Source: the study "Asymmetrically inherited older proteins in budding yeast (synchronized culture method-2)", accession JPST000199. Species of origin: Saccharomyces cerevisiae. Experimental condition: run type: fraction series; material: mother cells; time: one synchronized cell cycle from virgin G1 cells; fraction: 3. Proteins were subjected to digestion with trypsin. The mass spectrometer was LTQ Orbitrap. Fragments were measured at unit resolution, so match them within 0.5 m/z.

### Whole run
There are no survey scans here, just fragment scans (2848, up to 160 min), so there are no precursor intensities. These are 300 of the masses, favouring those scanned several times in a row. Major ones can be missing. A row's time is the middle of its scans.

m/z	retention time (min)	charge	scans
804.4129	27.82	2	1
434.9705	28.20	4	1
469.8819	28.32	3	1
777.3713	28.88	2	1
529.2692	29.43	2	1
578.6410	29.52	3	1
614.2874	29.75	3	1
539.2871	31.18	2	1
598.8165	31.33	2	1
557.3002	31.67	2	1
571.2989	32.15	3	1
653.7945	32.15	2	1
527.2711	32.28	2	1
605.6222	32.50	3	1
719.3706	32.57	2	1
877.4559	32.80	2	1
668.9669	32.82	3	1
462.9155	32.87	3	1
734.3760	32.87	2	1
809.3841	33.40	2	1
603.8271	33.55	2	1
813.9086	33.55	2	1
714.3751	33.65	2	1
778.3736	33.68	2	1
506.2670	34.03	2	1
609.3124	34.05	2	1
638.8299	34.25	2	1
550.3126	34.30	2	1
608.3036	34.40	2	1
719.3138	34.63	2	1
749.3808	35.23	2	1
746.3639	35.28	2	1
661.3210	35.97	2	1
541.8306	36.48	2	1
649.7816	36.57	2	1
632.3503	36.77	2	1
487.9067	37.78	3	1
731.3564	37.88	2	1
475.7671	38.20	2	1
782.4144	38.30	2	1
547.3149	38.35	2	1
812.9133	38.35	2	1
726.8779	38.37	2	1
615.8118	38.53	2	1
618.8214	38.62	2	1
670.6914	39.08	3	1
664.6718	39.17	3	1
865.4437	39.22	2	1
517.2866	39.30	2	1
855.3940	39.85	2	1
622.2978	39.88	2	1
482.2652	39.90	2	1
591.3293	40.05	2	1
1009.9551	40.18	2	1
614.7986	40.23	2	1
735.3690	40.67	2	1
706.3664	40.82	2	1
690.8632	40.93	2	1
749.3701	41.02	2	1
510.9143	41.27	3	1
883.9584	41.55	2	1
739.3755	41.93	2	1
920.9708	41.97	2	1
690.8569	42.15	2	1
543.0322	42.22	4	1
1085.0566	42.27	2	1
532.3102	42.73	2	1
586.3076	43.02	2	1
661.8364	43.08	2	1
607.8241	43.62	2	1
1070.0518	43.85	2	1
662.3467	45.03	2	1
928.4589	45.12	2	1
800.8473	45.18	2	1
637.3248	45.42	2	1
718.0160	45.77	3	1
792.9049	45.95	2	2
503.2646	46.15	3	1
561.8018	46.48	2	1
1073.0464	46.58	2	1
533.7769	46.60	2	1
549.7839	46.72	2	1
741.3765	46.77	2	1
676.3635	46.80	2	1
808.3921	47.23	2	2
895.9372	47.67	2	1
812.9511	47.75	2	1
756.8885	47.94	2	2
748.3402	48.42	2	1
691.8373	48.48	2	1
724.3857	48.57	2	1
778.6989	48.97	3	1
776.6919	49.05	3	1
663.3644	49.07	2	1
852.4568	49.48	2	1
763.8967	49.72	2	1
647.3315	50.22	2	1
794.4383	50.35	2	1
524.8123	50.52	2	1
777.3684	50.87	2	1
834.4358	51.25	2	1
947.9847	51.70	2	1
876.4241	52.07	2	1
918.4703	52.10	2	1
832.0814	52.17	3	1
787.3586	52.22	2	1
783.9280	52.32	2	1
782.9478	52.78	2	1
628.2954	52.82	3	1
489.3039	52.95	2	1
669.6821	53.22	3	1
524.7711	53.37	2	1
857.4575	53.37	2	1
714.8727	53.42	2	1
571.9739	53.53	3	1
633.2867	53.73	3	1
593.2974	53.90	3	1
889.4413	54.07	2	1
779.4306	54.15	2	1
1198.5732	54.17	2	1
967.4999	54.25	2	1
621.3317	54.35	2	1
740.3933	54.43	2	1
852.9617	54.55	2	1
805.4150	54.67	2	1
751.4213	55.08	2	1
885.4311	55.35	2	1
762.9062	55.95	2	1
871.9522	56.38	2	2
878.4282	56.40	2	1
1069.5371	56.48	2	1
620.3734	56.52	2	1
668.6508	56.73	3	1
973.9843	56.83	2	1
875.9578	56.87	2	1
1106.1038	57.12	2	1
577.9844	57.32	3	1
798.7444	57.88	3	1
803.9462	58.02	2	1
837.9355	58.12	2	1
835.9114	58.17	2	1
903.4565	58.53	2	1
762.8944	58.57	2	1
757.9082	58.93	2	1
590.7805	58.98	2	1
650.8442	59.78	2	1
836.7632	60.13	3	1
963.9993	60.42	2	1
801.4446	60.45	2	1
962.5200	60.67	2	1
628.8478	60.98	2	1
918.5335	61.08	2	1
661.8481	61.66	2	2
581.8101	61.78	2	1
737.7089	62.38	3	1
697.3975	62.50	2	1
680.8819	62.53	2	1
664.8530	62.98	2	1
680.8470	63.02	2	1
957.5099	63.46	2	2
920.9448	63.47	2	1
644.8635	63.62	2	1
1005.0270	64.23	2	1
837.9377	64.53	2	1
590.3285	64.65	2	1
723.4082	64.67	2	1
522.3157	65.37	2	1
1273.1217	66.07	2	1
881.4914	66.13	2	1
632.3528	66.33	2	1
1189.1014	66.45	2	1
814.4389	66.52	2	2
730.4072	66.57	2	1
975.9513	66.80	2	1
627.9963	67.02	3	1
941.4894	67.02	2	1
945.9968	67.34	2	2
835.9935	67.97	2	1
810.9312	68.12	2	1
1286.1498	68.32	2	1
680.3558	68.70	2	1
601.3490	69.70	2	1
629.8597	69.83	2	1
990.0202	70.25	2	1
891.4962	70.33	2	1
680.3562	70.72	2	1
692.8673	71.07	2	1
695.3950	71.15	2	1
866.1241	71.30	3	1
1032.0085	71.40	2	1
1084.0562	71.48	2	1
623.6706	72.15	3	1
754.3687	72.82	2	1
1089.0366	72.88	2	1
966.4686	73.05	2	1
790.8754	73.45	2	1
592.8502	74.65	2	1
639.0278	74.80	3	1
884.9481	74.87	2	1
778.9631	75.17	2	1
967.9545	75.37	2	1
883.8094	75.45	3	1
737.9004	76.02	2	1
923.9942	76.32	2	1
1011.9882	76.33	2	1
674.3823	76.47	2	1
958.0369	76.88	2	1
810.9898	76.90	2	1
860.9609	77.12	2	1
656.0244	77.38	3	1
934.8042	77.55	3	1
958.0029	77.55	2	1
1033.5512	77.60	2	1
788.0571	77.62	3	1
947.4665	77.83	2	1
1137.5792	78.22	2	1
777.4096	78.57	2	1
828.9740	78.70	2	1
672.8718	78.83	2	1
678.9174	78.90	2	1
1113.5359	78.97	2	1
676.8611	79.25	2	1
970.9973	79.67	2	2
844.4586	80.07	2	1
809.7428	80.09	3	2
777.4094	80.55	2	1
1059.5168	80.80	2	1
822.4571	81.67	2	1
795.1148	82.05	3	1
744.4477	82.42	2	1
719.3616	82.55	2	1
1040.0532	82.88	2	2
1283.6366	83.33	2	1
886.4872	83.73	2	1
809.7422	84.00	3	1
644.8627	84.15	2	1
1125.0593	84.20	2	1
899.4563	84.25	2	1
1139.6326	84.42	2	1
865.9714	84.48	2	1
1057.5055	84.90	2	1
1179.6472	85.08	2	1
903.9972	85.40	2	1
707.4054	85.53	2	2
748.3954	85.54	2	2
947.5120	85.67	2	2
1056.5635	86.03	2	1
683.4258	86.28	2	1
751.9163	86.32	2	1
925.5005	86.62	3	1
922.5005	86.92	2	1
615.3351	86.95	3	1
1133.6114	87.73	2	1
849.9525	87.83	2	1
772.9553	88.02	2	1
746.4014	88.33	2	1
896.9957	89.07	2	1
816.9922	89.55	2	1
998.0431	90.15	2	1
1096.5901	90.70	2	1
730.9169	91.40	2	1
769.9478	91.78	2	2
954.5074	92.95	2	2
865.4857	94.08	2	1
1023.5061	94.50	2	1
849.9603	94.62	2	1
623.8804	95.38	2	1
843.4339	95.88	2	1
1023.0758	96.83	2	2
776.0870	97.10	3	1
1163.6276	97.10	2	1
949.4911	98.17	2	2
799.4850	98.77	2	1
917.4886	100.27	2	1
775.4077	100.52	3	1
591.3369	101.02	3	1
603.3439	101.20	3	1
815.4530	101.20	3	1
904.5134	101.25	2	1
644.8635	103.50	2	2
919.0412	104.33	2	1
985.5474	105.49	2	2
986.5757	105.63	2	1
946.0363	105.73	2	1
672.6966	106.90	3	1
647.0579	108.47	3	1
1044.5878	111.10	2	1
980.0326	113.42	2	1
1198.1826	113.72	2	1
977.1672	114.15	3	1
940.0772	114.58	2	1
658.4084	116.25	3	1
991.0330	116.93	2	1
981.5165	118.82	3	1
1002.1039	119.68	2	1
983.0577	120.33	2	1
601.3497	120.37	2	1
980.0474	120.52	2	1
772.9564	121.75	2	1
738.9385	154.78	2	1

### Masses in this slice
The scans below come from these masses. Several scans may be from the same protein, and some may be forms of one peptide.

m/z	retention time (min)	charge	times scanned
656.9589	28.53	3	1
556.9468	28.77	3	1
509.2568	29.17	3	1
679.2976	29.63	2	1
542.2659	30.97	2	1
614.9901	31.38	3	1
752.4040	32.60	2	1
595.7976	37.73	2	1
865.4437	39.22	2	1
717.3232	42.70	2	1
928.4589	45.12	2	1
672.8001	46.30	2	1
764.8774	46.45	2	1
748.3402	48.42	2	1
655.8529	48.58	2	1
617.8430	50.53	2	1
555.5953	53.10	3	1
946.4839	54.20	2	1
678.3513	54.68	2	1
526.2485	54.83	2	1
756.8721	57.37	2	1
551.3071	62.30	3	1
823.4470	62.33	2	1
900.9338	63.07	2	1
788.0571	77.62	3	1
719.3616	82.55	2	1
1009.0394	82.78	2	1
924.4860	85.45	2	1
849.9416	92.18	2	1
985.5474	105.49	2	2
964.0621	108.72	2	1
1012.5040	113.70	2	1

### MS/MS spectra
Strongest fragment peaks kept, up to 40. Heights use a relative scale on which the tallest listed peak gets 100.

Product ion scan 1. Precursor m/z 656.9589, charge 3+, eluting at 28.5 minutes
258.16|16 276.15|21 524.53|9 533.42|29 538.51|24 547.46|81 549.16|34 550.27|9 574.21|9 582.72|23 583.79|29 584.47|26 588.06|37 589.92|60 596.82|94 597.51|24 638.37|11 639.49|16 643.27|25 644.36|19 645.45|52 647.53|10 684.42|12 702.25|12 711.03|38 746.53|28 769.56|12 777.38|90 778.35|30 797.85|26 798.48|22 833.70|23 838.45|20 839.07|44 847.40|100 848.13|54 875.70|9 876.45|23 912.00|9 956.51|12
First choice: SDTAGHDSANHVIDASDEK
Confidence: near certain
Peaks accounted for:
847.40	b17(2+)
596.82	b12(2+)
777.38	y7
547.46	b11(2+)
589.92	y17(3+)
711.03	b14(2+)
549.16	y5
778.35	y7 iso1
746.53	b15(2+)
797.85	y15(2+)
643.27	y12(2+)
833.70	y16(2+)
876.45	y8
276.15	y2 or a3
838.45	b17-H2O(2+)
258.16	y2-H2O
769.56	y14(2+)
956.51	b10
684.42	b7
912.00	b18(2+)
550.27	y5 iso1

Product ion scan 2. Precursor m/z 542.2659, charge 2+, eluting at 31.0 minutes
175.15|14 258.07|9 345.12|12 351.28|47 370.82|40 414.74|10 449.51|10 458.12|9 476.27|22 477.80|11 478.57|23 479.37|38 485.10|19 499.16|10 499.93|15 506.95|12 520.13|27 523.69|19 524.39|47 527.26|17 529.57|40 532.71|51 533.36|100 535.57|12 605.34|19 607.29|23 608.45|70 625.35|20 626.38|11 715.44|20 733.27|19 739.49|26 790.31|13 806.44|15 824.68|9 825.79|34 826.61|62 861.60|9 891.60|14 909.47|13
First choice: AGESMEQGLR[Label:13C(6)]
Confidence: near certain
Peaks accounted for:
533.36	precursor-H2O(2+)
608.45	y5
826.61	y7
351.28	y3
479.37	y4
739.49	y6
478.57	y8(2+)
476.27	b5
715.44	b7-H2O
733.27	b7
605.34	b6
790.31	b8
506.95	y9(2+)
345.12	b4
258.07	b3

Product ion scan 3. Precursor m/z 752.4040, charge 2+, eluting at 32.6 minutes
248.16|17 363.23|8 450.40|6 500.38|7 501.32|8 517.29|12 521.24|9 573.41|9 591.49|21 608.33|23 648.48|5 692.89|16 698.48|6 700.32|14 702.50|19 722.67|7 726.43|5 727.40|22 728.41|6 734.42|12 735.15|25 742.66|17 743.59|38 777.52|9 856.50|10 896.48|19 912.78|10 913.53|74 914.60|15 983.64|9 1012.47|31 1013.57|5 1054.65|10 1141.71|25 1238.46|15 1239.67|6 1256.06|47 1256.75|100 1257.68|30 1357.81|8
First choice: LK[Label:13C(6)]DEVGELSASDTK[Label:13C(6)]
Confidence: very likely
Peaks accounted for:
1256.75	y12
913.53	y9
743.59	precursor-H2O(2+)
1012.47	y10
1257.68	y12 iso1
1141.71	y11
727.40	y7
591.49	b5
896.48	y9-NH3
248.16	b2
914.60	y9 iso1
856.50	y8
777.52	b7
573.41	b5-H2O
363.23	b3
728.41	y7 iso1
1013.57	y10 iso1
648.48	b6

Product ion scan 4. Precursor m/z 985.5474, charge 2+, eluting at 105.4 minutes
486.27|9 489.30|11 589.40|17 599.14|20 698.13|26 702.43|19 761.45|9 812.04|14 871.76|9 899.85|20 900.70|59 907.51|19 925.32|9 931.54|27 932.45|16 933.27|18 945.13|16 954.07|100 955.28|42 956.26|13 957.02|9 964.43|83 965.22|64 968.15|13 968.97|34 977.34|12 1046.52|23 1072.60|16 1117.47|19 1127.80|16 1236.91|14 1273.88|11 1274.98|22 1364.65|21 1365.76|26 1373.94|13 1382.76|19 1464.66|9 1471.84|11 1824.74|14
First choice: TSGPIDLASLEALLGATGGVK
Confidence: toss-up
Peaks accounted for:
1382.76	y15-NH3
702.43	y8
589.40	y7

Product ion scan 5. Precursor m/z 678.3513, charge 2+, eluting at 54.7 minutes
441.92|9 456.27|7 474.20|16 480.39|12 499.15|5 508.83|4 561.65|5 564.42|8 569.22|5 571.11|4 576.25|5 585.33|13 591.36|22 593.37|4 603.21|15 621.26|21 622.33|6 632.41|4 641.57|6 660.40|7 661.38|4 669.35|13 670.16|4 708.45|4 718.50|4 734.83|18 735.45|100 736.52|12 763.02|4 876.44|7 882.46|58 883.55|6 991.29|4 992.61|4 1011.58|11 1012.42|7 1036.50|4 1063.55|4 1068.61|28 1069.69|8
First choice: SSIGEFPSADALR[Label:13C(6)]
Confidence: near certain
Peaks accounted for:
735.45	y7
882.46	y8
1068.61	y10
591.36	y11(2+)
621.26	b6
474.20	b5
669.35	precursor-H2O(2+)
480.39	y4
736.52	y7 iso1
1011.58	y9
441.92	y8(2+)
1069.69	y10 iso1
1012.42	y9 iso1
876.44	b9
456.27	b5-H2O
883.55	y8 iso1
622.33	b6 iso1
593.37	a6

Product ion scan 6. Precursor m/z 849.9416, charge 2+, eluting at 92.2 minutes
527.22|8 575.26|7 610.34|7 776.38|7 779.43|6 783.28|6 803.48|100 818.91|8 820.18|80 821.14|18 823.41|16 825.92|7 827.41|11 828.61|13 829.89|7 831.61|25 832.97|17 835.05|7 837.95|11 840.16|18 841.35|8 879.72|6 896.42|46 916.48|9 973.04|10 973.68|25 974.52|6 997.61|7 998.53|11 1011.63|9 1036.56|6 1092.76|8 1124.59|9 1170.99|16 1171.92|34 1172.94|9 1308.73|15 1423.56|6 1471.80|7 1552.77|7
First choice: no peptide assigned

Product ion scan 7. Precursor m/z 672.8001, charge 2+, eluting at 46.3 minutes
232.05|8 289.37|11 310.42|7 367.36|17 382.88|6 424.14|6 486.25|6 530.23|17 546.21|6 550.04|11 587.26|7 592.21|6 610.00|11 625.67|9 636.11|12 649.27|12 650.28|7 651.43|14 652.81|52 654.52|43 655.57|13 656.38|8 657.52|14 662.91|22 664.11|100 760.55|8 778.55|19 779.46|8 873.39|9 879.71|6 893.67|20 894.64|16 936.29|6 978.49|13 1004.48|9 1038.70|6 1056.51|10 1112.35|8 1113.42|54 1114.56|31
First choice: C[Carbamidomethyl]AGYDELYGYK[Label:13C(6)]
Confidence: near certain
Peaks accounted for:
664.11	precursor-H2O(2+)
1113.42	y9
1114.56	y9 iso1
893.67	y7
778.55	y6
649.27	y5
289.37	b3
1056.51	y8
779.46	y6 iso1
232.05	b2
760.55	y6-H2O
1038.70	y8-H2O
424.14	a4

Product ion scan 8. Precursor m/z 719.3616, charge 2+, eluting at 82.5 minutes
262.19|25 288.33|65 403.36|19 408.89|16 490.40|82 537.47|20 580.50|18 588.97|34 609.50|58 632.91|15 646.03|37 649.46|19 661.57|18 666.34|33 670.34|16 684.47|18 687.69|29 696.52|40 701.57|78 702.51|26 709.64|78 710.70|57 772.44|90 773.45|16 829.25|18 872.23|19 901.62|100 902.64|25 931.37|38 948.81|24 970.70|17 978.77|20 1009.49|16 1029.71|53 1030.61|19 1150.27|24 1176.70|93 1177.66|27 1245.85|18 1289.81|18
First choice: FNFQEYLSDIR[Label:13C(6)]
Confidence: near certain
Peaks accounted for:
901.62	y7
1176.70	y9
772.44	y6
609.50	y5
1029.71	y8
646.03	y10(2+)
588.97	y9(2+)
666.34	b5
1177.66	y9 iso1
262.19	b2
902.64	y7 iso1
537.47	b4
649.46	b5-NH3
1030.61	y8 iso1
829.25	b6
773.45	y6 iso1

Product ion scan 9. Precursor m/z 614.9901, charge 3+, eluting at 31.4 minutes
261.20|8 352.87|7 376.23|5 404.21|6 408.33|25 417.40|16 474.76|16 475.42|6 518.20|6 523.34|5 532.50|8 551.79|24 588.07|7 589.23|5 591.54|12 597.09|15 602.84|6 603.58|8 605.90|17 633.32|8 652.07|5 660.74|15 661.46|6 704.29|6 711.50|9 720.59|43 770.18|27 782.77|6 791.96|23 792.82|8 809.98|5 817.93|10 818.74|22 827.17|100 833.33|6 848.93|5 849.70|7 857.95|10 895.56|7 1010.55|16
First choice: none found

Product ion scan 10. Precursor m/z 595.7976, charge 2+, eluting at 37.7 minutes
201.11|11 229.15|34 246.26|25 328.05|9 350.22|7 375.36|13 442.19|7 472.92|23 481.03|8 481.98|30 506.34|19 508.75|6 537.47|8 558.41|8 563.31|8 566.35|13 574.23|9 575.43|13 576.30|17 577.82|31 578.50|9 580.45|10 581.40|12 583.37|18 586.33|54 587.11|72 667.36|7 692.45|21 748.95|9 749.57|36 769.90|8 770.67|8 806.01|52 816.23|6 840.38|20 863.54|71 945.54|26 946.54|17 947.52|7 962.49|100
First choice: VEVNGVSMEAR
Confidence: near certain
Peaks accounted for:
962.49	y9
587.11	precursor-H2O(2+)
863.54	y8
749.57	y7
229.15	b2
481.98	y9(2+)
945.54	b9
246.26	y2
472.92	y9-H2O(2+)
692.45	y6
506.34	y4
576.30	y5-NH3
946.54	b9 iso1
575.43	y5-H2O
375.36	y3
581.40	b6-NH3
201.11	a2
580.45	b6-H2O
537.47	y10-H2O(2+)
442.19	b4
667.36	b7-H2O

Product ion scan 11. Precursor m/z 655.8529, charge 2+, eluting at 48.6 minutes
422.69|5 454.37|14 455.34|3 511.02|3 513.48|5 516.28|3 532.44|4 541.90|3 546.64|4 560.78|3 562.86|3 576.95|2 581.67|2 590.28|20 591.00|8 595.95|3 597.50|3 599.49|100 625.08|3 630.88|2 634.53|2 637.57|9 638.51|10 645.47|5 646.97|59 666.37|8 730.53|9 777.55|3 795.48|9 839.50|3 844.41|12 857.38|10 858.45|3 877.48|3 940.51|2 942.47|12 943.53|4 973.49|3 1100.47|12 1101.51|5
First choice: IPGTFEPDTLSK[Label:13C(6)]
Confidence: near certain
Peaks accounted for:
599.49	y11(2+)
646.97	precursor-H2O(2+)
590.28	y11-H2O(2+)
454.37	y4
1100.47	y10
942.47	y8
857.38	b8
795.48	y7
666.37	y6
1101.51	y10 iso1
645.47	b6
943.53	y8 iso1
839.50	b8-H2O
516.28	b5
858.45	b8 iso1
455.34	y4 iso1
777.55	y7-H2O
940.51	b9-H2O

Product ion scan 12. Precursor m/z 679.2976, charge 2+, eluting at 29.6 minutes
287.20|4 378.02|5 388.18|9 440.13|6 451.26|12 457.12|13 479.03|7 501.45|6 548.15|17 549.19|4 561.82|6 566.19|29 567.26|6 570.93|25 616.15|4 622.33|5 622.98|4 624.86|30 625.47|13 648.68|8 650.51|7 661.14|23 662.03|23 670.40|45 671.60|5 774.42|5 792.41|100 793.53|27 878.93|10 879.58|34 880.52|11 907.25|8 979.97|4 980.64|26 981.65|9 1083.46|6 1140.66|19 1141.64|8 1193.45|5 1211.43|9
First choice: GC[Carbamidomethyl]C[Carbamidomethyl]TSPEDGLQK[Label:13C(6)]
Confidence: near certain
Peaks accounted for:
792.41	y7
670.40	precursor-H2O(2+)
879.58	y8
566.19	b5 or y5
793.53	y7 iso1
980.64	y9
570.93	y10(2+)
1140.66	y10
548.15	b5-H2O
451.26	y4
880.52	y8 iso1
981.65	y9 iso1
907.25	b8
1141.64	y10 iso1
479.03	b4
561.82	y10-H2O(2+)
378.02	b3
549.19	b5-H2O iso1

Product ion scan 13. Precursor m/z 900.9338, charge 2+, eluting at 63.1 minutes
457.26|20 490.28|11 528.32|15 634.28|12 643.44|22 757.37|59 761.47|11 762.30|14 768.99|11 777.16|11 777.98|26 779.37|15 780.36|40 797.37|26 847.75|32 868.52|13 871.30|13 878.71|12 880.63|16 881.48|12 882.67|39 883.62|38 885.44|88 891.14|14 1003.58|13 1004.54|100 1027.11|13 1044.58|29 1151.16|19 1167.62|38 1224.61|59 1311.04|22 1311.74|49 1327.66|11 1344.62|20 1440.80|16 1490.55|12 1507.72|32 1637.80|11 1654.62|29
First choice: VFNESGYLQNDAYFK[Label:13C(6)]
Confidence: near certain
Peaks accounted for:
1004.54	y8
1224.61	y10
1311.74	y11
780.36	b7-NH3
1167.62	y9
797.37	b7
777.98	y13(2+)
1440.80	y12
779.37	b7-H2O
634.28	b6
490.28	b4
768.99	y13-H2O(2+)

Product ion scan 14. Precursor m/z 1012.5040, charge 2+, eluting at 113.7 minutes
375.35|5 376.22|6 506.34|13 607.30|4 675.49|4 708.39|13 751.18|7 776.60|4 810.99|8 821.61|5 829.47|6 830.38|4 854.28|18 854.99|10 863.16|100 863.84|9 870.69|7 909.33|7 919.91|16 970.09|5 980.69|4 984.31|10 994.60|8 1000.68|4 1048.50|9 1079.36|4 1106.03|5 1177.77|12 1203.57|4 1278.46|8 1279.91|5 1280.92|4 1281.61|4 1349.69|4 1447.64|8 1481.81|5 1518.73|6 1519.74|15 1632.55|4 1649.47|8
First choice: GELPFMATENIIMAMVEK
Confidence: near certain
Peaks accounted for:
863.16	y15(2+)
919.91	y16(2+)
506.34	y4
708.39	y6
1177.77	y10
984.31	y17(2+)
1048.50	y9
1278.46	y11
1447.64	b13
829.47	b8-H2O
1518.73	b14
375.35	y3
821.61	y7
1349.69	y12
1203.57	b11

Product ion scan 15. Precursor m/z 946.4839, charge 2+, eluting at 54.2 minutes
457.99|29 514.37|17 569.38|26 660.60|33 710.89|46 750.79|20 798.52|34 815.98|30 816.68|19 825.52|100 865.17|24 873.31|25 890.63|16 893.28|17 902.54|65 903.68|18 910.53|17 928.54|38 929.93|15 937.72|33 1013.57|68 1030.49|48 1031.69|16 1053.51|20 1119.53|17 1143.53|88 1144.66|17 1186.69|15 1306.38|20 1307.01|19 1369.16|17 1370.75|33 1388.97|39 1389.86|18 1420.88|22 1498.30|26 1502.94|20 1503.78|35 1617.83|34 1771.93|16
First choice: IENDNYIQEIHELQK[Label:13C(6)]
Confidence: near certain
Peaks accounted for:
825.52	y13(2+)
1143.53	y9
902.54	y7
1030.49	y8
710.89	y11(2+)
937.72	precursor-H2O(2+)
660.60	y5
569.38	b5-NH3
1420.88	y11
1306.38	y10
903.68	y7 iso1
1144.66	y9 iso1
1119.53	b9
1031.69	y8 iso1

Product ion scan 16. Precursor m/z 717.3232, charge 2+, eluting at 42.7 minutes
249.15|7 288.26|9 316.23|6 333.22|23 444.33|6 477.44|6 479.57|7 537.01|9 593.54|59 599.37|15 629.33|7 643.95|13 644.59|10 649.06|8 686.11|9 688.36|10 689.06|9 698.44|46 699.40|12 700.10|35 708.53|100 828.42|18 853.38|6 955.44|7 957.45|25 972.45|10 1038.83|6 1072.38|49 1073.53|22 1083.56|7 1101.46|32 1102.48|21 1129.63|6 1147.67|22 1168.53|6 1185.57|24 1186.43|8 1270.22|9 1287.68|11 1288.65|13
First choice: FTIDENDHEWK
Confidence: near certain
Peaks accounted for:
708.53	precursor-H2O(2+)
593.54	y9(2+)
1072.38	y8
1101.46	b9
957.45	y7
1185.57	y9
333.22	y2
1073.53	y8 iso1
1102.48	b9 iso1
828.42	y6
599.37	y4
643.95	y10(2+)
1287.68	b10
644.59	b10(2+)
972.45	b8
537.01	y8(2+)
1186.43	y9 iso1
249.15	b2
1083.56	b9-H2O
955.44	b8-NH3
479.57	y7(2+)
477.44	b4
444.33	y3-H2O
1168.53	y9-NH3
316.23	y2-NH3

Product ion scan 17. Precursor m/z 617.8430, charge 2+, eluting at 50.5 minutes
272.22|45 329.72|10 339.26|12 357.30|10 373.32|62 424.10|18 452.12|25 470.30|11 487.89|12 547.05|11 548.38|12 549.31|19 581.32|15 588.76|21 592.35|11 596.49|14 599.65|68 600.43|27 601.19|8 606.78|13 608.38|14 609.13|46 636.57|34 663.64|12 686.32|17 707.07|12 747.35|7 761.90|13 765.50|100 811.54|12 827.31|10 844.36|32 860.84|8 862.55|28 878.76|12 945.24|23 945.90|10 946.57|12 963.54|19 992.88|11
First choice: EINIESGLTPR[Label:13C(6)]
Confidence: near certain
Peaks accounted for:
765.50	y7
599.65	b5
609.13	precursor-H2O(2+)
636.57	y6
549.31	y5
686.32	b6
581.32	b5-H2O
339.26	b3-H2O
878.76	y8
470.30	b4
357.30	b3
860.84	y8-H2O
747.35	y7-H2O

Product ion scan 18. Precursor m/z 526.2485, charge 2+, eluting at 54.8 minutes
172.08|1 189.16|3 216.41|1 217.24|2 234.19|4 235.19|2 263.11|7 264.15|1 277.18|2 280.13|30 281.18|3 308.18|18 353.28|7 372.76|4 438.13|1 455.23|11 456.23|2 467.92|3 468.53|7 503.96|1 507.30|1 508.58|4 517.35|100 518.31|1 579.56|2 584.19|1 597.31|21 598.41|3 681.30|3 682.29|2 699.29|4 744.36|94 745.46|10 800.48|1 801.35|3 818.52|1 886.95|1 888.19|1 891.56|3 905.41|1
First choice: C[Carbamidomethyl]FFEDLSK[Label:13C(6)]
Confidence: near certain
Peaks accounted for:
517.35	precursor-H2O(2+)
744.36	y6
280.13	a2
597.31	y5
308.18	b2
455.23	b3
745.46	y6 iso1
353.28	y3
372.76	y6(2+)
699.29	b5
891.56	y7
681.30	b5-H2O
598.41	y5 iso1
456.23	b3 iso1

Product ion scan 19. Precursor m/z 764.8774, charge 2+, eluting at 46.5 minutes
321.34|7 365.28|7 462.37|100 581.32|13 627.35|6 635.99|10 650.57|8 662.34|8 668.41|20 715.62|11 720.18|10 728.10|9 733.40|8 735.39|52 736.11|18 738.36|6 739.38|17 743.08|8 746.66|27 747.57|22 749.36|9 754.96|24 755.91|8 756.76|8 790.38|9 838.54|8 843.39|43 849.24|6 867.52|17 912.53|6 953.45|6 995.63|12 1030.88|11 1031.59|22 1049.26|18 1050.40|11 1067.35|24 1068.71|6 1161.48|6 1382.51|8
First choice: EEFQQQASLPSMK[Label:13C(6)]
Confidence: near certain
Peaks accounted for:
843.39	b7-H2O
668.41	y6
867.52	y8
739.38	y7
581.32	y5
995.63	y9
635.99	y11(2+)
790.38	b6
662.34	b5

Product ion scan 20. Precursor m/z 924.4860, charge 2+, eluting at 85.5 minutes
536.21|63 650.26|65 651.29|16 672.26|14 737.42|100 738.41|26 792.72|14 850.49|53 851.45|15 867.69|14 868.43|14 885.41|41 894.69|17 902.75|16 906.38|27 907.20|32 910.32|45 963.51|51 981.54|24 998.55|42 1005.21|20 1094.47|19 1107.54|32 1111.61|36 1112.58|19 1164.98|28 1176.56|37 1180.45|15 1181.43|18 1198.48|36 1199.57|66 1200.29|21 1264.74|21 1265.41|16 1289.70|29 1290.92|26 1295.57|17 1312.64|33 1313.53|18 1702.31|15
First choice: IC[Carbamidomethyl]DAVLNVLLSNPEYK
Confidence: near certain
Peaks accounted for:
737.42	y6
650.26	y5
536.21	y4
850.49	y7
963.51	y8
998.55	b9
885.41	b8
1176.56	y10
1111.61	b10
1198.48	b11
1312.64	b12
1289.70	y11
738.41	y6 iso1
981.54	b9-NH3
1094.47	b10-NH3
1112.58	b10 iso1
1313.53	b12 iso1
1295.57	b12-NH3
651.29	y5 iso1
851.45	y7 iso1
672.26	b6
868.43	b8-NH3

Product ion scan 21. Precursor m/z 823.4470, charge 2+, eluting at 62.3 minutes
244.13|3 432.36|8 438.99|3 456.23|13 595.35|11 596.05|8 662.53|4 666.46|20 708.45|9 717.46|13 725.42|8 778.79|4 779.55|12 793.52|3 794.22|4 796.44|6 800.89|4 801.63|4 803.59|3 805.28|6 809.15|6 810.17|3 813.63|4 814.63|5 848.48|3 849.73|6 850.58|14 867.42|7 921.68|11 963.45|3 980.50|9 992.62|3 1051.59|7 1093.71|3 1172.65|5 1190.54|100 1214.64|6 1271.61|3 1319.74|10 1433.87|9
First choice: IVNEPTAAAIAYGLDK
Confidence: near certain
Peaks accounted for:
1190.54	y12
666.46	y6
850.58	y8
717.46	y14(2+)
456.23	b4
779.55	y7
921.68	y9
595.35	y5
1319.74	y13
980.50	b10
708.45	b7-NH3
1433.87	y14
432.36	y4
725.42	b7
596.05	y12(2+)
1051.59	b11
867.42	b9
796.44	b8
1214.64	b12
814.63	precursor-H2O(2+)
1172.65	y12-H2O
963.45	b10-NH3
244.13	y2-H2O
1271.61	b13
1093.71	y11
992.62	y10

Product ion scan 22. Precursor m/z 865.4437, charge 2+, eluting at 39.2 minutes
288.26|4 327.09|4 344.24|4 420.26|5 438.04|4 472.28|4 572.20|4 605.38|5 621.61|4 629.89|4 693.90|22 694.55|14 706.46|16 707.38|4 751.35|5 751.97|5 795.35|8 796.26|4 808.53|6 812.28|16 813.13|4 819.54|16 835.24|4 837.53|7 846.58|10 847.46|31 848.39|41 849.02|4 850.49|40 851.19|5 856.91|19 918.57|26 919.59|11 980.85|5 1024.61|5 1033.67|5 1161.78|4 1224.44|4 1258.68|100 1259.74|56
First choice: NNDKPQDVITTSEIR
Confidence: near certain
Peaks accounted for:
1258.68	y11
1259.74	y11 iso1
918.57	y8
693.90	y12(2+)
706.46	y6
819.54	y7
812.28	b7
919.59	y8 iso1
795.35	b7-NH3
808.53	y14(2+)
1024.61	b9
1033.67	y9
605.38	y5
344.24	b3
707.38	y6 iso1
1161.78	y10
796.26	b7-NH3 iso1
472.28	b4
288.26	y2
813.13	b7 iso1
629.89	y11(2+)
327.09	b3-NH3

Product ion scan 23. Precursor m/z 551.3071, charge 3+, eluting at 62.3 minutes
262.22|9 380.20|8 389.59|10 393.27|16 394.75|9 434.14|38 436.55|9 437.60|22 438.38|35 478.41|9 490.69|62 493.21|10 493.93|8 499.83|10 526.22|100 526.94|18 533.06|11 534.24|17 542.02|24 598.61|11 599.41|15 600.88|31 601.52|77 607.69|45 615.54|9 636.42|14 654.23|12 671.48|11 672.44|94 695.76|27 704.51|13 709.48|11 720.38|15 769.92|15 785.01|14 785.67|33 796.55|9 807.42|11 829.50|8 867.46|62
Compared with scan 21, this peptide measures about 6.02 Da heavier. Shared peaks include scan 21's b8 and b9. Shifted by that mass, divided by the ion's charge: scan 21's y4 to 438.38, y5 to 601.52, y6 to 672.44, y7 to 785.67, y14(2+) to 720.38.
First choice: IVNEPTAAAIAYGLDK[Label:13C(6)]
Confidence: near certain
Peaks accounted for:
526.22	b11(2+)
672.44	y6
601.52	y5
867.46	b9
490.69	b10(2+)
607.69	b12(2+)
434.14	b9(2+)
438.38	y4
785.67	y7
393.27	y7(2+)
720.38	y14(2+)
769.92	y15(2+)
636.42	b13(2+) or b6-H2O
499.83	y10(2+)
796.55	b8

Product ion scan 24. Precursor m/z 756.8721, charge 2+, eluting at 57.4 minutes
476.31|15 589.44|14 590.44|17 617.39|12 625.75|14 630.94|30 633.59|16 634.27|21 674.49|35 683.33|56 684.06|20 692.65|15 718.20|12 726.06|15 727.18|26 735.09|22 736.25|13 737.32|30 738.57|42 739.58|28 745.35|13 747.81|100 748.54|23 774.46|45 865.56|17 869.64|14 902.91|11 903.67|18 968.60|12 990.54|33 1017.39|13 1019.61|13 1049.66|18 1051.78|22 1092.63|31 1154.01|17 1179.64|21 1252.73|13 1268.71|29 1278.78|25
First choice: FPDYSEGQLSTLR
Confidence: near certain
Peaks accounted for:
747.81	precursor-H2O(2+)
683.33	y12(2+)
774.46	y7
674.49	y12-H2O(2+)
990.54	y9
1268.71	y11
903.67	y8
476.31	y4
589.44	y5
1019.61	b9-H2O

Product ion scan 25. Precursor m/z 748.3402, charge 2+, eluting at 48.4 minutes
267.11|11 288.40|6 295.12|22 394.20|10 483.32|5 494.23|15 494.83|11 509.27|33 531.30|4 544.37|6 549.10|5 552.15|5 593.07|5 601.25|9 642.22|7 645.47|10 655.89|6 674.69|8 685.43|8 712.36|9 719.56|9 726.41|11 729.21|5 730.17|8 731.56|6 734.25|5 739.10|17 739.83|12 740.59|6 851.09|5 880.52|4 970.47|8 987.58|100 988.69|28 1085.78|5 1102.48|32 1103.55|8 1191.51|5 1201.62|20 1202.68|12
First choice: MYVDPMNNNEIR
Confidence: near certain
Peaks accounted for:
987.58	y8
509.27	b4
1102.48	y9
988.69	y8 iso1
295.12	b2
1201.62	y10
494.23	y8(2+)
1202.68	y10 iso1
267.11	a2
645.47	y5
394.20	b3
601.25	y10(2+)
1103.55	y9 iso1
970.47	y8-NH3
288.40	y2
1191.51	b10-NH3
531.30	y4

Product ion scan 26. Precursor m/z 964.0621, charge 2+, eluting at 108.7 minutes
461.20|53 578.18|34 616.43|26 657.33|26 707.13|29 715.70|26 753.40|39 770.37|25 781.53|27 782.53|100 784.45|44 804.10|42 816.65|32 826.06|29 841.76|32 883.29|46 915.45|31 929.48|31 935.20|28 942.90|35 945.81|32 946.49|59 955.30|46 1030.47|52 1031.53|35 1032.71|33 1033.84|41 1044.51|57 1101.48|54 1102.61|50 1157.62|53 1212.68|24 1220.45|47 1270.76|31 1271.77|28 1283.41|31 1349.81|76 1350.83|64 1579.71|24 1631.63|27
First choice: NLTEQAIIDLTVATIAIK
Confidence: very likely
Peaks accounted for:
1044.51	y10
1157.62	y11
955.30	precursor-H2O(2+)
883.29	b8
929.48	y9
1270.76	y12
1271.77	y12 iso1
616.43	y6
657.33	b6
770.37	b7
1212.68	b11
1579.71	b15-NH3

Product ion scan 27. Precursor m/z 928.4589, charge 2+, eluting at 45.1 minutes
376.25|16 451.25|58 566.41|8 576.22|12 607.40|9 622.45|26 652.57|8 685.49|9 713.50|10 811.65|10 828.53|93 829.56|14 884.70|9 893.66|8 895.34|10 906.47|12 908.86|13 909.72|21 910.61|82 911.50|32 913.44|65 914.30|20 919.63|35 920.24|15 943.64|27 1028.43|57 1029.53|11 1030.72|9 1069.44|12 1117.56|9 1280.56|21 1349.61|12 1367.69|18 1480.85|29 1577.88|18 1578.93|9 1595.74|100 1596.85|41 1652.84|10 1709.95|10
First choice: RGTIATLDDSSYSIDGGK
Confidence: near certain
Peaks accounted for:
1595.74	b15
828.53	b8
913.44	y9
1028.43	y10
1596.85	b15 iso1
919.63	precursor-H2O(2+)
1480.85	b14
943.64	b9
1280.56	b12
914.30	y9 iso1
1367.69	b13
1577.88	b15-H2O
376.25	y4
829.56	b8 iso1
576.22	y6
1349.61	b13-H2O
1029.53	y10 iso1
713.50	b7
1652.84	b16
1709.95	b17
895.34	y9-H2O
811.65	b8-NH3
1578.93	b15-H2O iso1
685.49	a7
1117.56	b11

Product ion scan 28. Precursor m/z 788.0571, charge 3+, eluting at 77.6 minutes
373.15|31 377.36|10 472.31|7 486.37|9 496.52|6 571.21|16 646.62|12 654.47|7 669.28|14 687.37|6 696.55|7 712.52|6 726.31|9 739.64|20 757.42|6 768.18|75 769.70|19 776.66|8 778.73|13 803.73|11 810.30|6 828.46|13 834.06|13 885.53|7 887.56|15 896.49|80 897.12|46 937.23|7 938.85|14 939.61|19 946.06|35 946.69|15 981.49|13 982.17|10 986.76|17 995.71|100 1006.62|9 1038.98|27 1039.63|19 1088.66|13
First choice: ADVDAVWAGWGHASENPLLPEK
Confidence: near certain
Peaks accounted for:
995.71	b19(2+)
896.49	y16(2+)
768.18	y14(2+)
946.06	y17(2+)
373.15	y3
1038.98	y19(2+)
739.64	y13(2+)
939.61	y8
986.76	b19-H2O(2+)
571.21	b6
887.56	y16-H2O(2+)
669.28	b13(2+)
938.85	b18(2+)
981.49	y18(2+)
828.46	b8
834.06	b16(2+)
1088.66	y20(2+)
646.62	y12(2+)
803.73	y15(2+)
486.37	y4
726.31	y20(3+)
776.66	b15(2+)
885.53	b9
472.31	b5
696.55	y6
757.42	b7
712.52	b14(2+)

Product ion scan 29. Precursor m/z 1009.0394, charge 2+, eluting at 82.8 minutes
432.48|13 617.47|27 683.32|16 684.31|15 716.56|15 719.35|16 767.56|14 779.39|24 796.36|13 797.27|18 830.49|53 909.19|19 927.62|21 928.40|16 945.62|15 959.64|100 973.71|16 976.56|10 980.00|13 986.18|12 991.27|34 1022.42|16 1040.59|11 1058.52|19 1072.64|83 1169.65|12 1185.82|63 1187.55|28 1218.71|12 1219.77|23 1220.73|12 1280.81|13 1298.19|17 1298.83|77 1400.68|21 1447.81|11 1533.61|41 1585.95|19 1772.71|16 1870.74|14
First choice: STGDMNILLLENVNATAIK
Confidence: near certain
Peaks accounted for:
959.64	y9
1072.64	y10
1298.83	y12
1185.82	y11
830.49	y8
1187.55	b11
617.47	y6
927.62	b9-H2O
1400.68	b13
1585.95	b15
1058.52	b10
719.35	b7
716.56	y7
945.62	b9
432.48	y4
1280.81	y12-H2O
1169.65	b11-H2O
1040.59	b10-H2O

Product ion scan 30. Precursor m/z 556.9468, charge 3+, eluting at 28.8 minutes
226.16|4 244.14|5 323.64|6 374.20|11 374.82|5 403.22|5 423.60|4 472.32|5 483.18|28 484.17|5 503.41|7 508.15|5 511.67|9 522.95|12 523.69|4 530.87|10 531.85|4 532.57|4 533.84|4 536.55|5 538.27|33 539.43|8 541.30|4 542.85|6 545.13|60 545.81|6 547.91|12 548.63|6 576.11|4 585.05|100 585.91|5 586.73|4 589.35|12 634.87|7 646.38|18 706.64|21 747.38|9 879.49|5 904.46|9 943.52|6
First choice: EQNEPKPVTGGEEVR
Confidence: near certain
Peaks accounted for:
585.05	y11(2+)
483.18	b4-H2O
706.64	y13(2+)
646.38	y6
589.35	y5
374.20	y7(2+)
904.46	b8-H2O
747.38	y7
943.52	y9
472.32	y9(2+)
403.22	y3
536.55	y10(2+)

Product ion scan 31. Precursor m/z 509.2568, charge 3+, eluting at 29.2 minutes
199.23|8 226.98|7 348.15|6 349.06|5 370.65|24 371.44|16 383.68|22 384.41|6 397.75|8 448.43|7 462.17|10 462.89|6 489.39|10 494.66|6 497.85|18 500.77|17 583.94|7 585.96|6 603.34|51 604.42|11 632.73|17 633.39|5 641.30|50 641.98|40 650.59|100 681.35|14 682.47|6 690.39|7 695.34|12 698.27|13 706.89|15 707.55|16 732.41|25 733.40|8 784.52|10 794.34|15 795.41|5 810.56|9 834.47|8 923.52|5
First choice: IIEHSDVENENVK
Confidence: near certain
Peaks accounted for:
650.59	y11(2+)
603.34	y5
732.41	y6
794.34	b7
706.89	y12(2+)
681.35	b12-H2O(2+)
695.34	b6
604.42	y5 iso1
489.39	y4
462.17	b8(2+)
397.75	b7(2+)
199.23	a2
733.40	y6 iso1
583.94	b10(2+)
690.39	b12(2+)
585.96	y10(2+)
348.15	b6(2+)
795.41	b7 iso1
923.52	b8

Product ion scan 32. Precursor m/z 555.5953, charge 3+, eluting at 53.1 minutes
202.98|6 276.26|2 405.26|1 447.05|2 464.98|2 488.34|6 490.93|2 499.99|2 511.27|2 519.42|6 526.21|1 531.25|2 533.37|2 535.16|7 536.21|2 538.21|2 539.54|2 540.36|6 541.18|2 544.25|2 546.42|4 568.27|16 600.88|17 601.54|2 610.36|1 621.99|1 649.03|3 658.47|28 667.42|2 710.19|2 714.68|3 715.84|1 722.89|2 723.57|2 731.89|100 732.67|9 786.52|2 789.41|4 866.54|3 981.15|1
First choice: SDFDYNHLVYETR[Label:13C(6)]
Confidence: near certain
Peaks accounted for:
731.89	y11(2+)
658.47	y10(2+)
600.88	y9(2+)
519.42	y8(2+)
202.98	b2
546.42	b9(2+)
789.41	y12(2+)
447.05	b4-H2O
722.89	y11-H2O(2+)

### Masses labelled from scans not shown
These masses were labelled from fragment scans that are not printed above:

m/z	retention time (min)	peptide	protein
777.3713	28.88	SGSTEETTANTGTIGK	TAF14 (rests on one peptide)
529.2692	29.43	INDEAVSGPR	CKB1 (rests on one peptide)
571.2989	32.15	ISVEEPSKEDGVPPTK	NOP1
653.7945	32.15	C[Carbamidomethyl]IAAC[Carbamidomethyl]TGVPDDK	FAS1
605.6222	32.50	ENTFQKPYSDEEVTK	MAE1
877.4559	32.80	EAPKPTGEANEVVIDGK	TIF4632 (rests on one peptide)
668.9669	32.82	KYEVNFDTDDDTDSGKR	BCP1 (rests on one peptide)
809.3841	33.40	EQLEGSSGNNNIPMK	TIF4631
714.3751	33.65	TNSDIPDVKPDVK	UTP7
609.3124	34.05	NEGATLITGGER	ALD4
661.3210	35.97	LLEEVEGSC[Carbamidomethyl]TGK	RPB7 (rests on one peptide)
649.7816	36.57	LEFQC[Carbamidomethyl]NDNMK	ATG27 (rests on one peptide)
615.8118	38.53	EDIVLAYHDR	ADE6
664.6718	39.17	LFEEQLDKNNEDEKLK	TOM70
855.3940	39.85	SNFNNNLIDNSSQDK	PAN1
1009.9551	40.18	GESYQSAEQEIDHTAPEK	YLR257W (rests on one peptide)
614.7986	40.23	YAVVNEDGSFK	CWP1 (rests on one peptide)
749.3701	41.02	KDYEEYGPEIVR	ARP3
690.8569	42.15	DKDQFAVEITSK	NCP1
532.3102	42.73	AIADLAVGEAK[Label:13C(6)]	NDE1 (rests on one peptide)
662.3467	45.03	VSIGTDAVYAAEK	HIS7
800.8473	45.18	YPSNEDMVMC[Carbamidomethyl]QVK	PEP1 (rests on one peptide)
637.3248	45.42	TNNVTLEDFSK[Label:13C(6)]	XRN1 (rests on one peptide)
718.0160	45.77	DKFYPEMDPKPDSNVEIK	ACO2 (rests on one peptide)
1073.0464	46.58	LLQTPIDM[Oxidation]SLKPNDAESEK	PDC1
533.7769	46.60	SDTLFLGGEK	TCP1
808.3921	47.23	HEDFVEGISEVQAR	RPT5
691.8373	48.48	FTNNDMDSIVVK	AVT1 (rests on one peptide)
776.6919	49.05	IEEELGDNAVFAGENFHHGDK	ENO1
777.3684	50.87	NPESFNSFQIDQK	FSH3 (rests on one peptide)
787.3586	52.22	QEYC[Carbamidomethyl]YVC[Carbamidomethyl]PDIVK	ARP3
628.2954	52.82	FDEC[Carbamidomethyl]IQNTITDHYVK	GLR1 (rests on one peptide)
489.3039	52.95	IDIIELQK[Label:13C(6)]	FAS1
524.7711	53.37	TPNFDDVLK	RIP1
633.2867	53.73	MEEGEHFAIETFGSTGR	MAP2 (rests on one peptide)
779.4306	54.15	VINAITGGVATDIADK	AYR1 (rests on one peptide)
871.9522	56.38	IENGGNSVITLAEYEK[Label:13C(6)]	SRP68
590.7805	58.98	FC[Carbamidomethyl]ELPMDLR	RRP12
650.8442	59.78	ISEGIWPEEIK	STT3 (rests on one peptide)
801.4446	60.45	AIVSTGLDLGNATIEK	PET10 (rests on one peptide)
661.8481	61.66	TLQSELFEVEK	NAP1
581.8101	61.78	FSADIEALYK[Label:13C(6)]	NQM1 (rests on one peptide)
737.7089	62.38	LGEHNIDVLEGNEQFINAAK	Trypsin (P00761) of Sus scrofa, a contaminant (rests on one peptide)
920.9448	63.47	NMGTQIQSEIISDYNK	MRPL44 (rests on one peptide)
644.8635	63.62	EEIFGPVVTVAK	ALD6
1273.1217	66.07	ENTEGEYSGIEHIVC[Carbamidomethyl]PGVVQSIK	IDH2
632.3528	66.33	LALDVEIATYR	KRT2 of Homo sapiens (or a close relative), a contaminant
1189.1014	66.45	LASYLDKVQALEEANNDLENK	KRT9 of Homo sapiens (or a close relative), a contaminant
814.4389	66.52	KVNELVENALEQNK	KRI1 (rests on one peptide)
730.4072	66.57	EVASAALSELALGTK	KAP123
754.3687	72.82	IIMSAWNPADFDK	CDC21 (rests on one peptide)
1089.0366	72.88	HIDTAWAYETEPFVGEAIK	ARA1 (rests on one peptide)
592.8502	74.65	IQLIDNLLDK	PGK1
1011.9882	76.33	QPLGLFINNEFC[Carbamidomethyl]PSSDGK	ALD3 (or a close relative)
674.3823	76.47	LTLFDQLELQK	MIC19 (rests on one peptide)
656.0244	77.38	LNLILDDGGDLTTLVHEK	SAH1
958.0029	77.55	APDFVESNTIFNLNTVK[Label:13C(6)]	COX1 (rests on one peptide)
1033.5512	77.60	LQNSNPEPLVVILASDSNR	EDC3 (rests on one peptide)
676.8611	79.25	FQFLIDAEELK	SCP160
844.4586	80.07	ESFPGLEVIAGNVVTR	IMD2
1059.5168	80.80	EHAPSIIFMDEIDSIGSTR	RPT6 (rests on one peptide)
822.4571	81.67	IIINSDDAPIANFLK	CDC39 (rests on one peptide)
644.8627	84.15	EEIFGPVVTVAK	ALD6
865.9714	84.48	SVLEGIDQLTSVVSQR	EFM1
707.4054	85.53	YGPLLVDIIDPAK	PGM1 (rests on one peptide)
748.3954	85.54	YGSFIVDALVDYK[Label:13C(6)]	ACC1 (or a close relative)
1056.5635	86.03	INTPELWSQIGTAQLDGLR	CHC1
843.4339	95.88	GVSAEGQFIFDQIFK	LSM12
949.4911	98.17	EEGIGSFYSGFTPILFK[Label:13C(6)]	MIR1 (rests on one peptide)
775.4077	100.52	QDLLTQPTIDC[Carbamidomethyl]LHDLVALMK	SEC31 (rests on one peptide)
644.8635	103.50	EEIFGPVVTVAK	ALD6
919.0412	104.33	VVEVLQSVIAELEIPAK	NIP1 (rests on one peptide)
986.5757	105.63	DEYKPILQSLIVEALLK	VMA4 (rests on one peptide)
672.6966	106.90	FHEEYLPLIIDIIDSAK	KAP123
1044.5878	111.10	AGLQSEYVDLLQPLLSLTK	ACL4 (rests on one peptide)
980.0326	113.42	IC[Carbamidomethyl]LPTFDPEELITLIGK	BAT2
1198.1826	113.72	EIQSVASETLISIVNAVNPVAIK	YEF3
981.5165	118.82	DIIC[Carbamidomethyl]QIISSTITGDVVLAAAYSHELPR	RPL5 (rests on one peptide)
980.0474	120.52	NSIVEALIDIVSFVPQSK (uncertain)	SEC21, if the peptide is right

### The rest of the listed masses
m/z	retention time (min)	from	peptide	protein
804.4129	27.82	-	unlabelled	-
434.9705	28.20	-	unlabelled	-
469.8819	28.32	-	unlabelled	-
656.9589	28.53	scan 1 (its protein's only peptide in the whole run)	SDTAGHDSANHVIDASDEK	KEL1 (rests on one peptide)
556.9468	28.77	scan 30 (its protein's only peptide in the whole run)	EQNEPKPVTGGEEVR	YIL161W (rests on one peptide)
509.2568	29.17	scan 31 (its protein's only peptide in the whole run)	IIEHSDVENENVK	UBP1 (rests on one peptide)
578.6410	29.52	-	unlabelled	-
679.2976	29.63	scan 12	GC[Carbamidomethyl]C[Carbamidomethyl]TSPEDGLQK[Label:13C(6)]	ACC1
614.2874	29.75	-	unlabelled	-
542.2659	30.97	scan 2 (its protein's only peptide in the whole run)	AGESMEQGLR[Label:13C(6)]	FUR1 (rests on one peptide)
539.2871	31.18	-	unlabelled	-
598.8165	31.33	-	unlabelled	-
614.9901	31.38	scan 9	unlabelled	-
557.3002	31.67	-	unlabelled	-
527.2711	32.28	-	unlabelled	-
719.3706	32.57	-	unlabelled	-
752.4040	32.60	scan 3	LK[Label:13C(6)]DEVGELSASDTK[Label:13C(6)]	NAM7
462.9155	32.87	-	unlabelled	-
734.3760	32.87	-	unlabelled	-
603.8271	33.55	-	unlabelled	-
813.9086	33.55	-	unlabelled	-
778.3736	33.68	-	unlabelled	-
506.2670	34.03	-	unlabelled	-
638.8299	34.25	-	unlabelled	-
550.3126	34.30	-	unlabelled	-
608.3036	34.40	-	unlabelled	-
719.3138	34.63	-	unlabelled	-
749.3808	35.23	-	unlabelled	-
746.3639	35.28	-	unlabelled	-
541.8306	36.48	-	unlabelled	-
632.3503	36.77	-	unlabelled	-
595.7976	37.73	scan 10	VEVNGVSMEAR	DUR1,2
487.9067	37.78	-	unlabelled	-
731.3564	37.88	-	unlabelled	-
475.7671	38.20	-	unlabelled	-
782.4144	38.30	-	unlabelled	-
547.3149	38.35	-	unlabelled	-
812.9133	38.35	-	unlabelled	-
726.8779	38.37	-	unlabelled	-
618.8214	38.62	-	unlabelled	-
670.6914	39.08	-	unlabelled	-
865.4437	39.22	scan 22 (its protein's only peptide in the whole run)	NNDKPQDVITTSEIR	YFR016C (rests on one peptide)
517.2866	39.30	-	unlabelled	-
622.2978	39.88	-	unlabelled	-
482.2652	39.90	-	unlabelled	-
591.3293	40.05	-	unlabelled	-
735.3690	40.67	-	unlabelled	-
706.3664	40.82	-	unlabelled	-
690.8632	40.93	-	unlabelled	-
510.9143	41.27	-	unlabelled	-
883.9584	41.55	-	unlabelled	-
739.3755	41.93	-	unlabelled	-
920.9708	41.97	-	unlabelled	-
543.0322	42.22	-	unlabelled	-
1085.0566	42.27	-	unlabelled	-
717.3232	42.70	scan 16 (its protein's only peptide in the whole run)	FTIDENDHEWK	SPB1 (rests on one peptide)
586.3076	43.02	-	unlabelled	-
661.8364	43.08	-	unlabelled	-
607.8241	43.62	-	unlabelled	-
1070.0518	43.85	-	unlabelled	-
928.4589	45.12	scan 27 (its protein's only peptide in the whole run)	RGTIATLDDSSYSIDGGK	GLT1 (rests on one peptide)
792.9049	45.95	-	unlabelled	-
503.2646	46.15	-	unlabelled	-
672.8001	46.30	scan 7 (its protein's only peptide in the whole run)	C[Carbamidomethyl]AGYDELYGYK[Label:13C(6)]	SFH5 (rests on one peptide)
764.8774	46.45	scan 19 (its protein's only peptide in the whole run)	EEFQQQASLPSMK[Label:13C(6)]	TPS3 (rests on one peptide)
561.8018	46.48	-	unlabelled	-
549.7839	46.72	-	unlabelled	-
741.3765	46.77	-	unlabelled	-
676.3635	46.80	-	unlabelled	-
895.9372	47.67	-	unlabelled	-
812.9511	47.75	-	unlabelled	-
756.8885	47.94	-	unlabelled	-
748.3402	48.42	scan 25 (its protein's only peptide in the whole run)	MYVDPMNNNEIR	TPK3 (rests on one peptide)
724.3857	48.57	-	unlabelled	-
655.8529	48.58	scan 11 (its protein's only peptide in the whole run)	IPGTFEPDTLSK[Label:13C(6)]	HBT1 (rests on one peptide)
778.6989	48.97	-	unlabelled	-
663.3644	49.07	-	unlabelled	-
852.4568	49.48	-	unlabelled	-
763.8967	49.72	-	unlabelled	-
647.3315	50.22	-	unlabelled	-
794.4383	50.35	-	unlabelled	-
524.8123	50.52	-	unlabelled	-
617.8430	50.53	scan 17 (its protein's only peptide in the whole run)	EINIESGLTPR[Label:13C(6)]	MDH2 (rests on one peptide)
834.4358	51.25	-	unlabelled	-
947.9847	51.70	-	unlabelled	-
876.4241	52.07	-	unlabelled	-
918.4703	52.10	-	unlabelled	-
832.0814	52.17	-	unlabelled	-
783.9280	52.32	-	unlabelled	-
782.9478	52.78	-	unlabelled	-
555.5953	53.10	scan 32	SDFDYNHLVYETR[Label:13C(6)]	IKI3
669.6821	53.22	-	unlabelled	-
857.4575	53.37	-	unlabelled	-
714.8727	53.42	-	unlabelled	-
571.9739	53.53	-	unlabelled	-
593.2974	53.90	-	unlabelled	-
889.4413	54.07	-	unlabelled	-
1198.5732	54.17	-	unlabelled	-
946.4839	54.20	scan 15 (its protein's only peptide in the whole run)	IENDNYIQEIHELQK[Label:13C(6)]	SSD1 (rests on one peptide)
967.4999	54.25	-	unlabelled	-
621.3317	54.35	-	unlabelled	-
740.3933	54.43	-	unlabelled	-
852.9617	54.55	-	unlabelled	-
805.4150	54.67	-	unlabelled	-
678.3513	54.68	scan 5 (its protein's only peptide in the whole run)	SSIGEFPSADALR[Label:13C(6)]	ARG5,6 (rests on one peptide)
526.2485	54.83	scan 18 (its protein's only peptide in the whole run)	C[Carbamidomethyl]FFEDLSK[Label:13C(6)]	EMP24 (rests on one peptide)
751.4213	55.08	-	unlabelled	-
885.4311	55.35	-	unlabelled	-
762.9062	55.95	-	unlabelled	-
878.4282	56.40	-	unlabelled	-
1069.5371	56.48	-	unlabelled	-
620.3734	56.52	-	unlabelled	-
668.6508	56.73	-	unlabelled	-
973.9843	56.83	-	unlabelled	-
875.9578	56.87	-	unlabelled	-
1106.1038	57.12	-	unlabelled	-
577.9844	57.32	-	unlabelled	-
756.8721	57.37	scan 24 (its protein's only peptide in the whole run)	FPDYSEGQLSTLR	RNT1 (rests on one peptide)
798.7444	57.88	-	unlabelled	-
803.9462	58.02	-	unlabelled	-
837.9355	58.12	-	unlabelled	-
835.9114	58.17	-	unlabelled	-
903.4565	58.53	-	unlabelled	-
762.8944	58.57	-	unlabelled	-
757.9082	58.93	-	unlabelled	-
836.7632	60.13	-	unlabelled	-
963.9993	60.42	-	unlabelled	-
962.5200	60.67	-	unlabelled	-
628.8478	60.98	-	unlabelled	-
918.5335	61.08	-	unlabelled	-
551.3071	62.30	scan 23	IVNEPTAAAIAYGLDK[Label:13C(6)]	KAR2
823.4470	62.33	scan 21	IVNEPTAAAIAYGLDK	KAR2
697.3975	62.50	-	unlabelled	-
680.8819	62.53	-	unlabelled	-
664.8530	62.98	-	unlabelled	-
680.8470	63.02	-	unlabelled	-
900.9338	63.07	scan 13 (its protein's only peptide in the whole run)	VFNESGYLQNDAYFK[Label:13C(6)]	SPC2 (rests on one peptide)
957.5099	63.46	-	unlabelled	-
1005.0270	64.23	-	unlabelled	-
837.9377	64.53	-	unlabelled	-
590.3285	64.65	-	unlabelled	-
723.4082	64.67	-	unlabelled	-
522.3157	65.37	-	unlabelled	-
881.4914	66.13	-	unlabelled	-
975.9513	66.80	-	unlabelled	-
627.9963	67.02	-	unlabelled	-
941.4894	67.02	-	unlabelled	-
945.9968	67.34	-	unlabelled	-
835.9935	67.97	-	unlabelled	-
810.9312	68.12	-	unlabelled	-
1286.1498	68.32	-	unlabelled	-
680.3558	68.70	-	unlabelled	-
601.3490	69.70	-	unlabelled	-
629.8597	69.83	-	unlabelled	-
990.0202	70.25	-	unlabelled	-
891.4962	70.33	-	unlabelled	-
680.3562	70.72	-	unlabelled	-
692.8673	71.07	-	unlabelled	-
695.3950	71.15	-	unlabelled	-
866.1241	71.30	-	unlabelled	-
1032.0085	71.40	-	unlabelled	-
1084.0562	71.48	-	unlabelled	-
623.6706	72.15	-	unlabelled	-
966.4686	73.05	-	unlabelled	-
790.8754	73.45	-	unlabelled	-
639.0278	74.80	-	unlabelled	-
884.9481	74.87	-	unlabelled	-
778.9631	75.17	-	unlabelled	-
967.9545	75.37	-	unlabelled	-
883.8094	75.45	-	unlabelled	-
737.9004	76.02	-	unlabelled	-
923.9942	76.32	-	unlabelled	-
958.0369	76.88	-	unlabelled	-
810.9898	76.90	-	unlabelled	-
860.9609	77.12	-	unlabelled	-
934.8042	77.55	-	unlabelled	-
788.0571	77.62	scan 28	ADVDAVWAGWGHASENPLLPEK	ACC1
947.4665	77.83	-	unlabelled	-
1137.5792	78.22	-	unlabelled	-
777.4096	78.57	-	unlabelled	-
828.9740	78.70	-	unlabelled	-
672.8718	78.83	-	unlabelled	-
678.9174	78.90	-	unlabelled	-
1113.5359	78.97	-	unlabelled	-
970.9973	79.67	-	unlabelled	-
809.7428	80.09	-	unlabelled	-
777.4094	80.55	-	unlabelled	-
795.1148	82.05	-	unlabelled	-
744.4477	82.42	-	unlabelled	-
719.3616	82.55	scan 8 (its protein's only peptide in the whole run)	FNFQEYLSDIR[Label:13C(6)]	GTT3 (rests on one peptide)
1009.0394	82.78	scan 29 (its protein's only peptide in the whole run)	STGDMNILLLENVNATAIK	SER33 (rests on one peptide)
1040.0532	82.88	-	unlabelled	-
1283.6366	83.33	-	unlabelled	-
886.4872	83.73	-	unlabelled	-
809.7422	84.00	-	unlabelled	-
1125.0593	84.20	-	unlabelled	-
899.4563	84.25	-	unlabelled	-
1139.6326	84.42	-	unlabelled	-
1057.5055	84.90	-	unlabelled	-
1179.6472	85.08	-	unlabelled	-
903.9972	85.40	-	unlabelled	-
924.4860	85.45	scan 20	IC[Carbamidomethyl]DAVLNVLLSNPEYK	IKI3
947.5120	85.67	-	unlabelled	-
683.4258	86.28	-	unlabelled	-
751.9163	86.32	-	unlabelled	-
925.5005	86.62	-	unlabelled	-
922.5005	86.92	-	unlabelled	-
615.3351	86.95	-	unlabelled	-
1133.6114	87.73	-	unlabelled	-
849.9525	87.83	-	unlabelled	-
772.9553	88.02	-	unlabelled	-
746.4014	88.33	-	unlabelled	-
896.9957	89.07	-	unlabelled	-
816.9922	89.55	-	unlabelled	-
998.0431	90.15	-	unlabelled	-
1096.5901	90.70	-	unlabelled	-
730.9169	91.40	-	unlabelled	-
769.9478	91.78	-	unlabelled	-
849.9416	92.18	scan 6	unlabelled	-
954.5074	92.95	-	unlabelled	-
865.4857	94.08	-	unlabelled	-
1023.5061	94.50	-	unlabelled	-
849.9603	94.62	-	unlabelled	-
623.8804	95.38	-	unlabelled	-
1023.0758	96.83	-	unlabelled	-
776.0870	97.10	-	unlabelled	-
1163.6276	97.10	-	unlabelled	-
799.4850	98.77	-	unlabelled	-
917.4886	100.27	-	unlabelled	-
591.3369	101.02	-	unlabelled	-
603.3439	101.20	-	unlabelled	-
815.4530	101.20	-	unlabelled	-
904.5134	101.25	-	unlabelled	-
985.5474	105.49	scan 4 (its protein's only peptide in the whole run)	TSGPIDLASLEALLGATGGVK (uncertain)	PTC2, if the peptide is right (rests on one peptide)
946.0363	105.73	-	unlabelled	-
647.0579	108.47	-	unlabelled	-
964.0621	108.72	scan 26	NLTEQAIIDLTVATIAIK	ADE17
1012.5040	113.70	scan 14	GELPFMATENIIMAMVEK	ADE13
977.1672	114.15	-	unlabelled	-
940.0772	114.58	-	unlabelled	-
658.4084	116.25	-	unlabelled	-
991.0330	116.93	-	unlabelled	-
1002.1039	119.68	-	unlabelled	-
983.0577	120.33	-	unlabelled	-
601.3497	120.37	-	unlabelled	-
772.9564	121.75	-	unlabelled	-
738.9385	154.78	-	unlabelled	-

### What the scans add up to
- Scans 12 and 28: 2 peptides of Acetyl-CoA carboxylase (ACC1, Q00955). These scans cover residues 141-162 and 230-241 of its 2233 residues.
- Scans 20 and 32: 2 peptides of Elongator complex protein 1 (IKI3, Q06706). These scans cover residues 581-593 and 858-873 of its 1349 residues.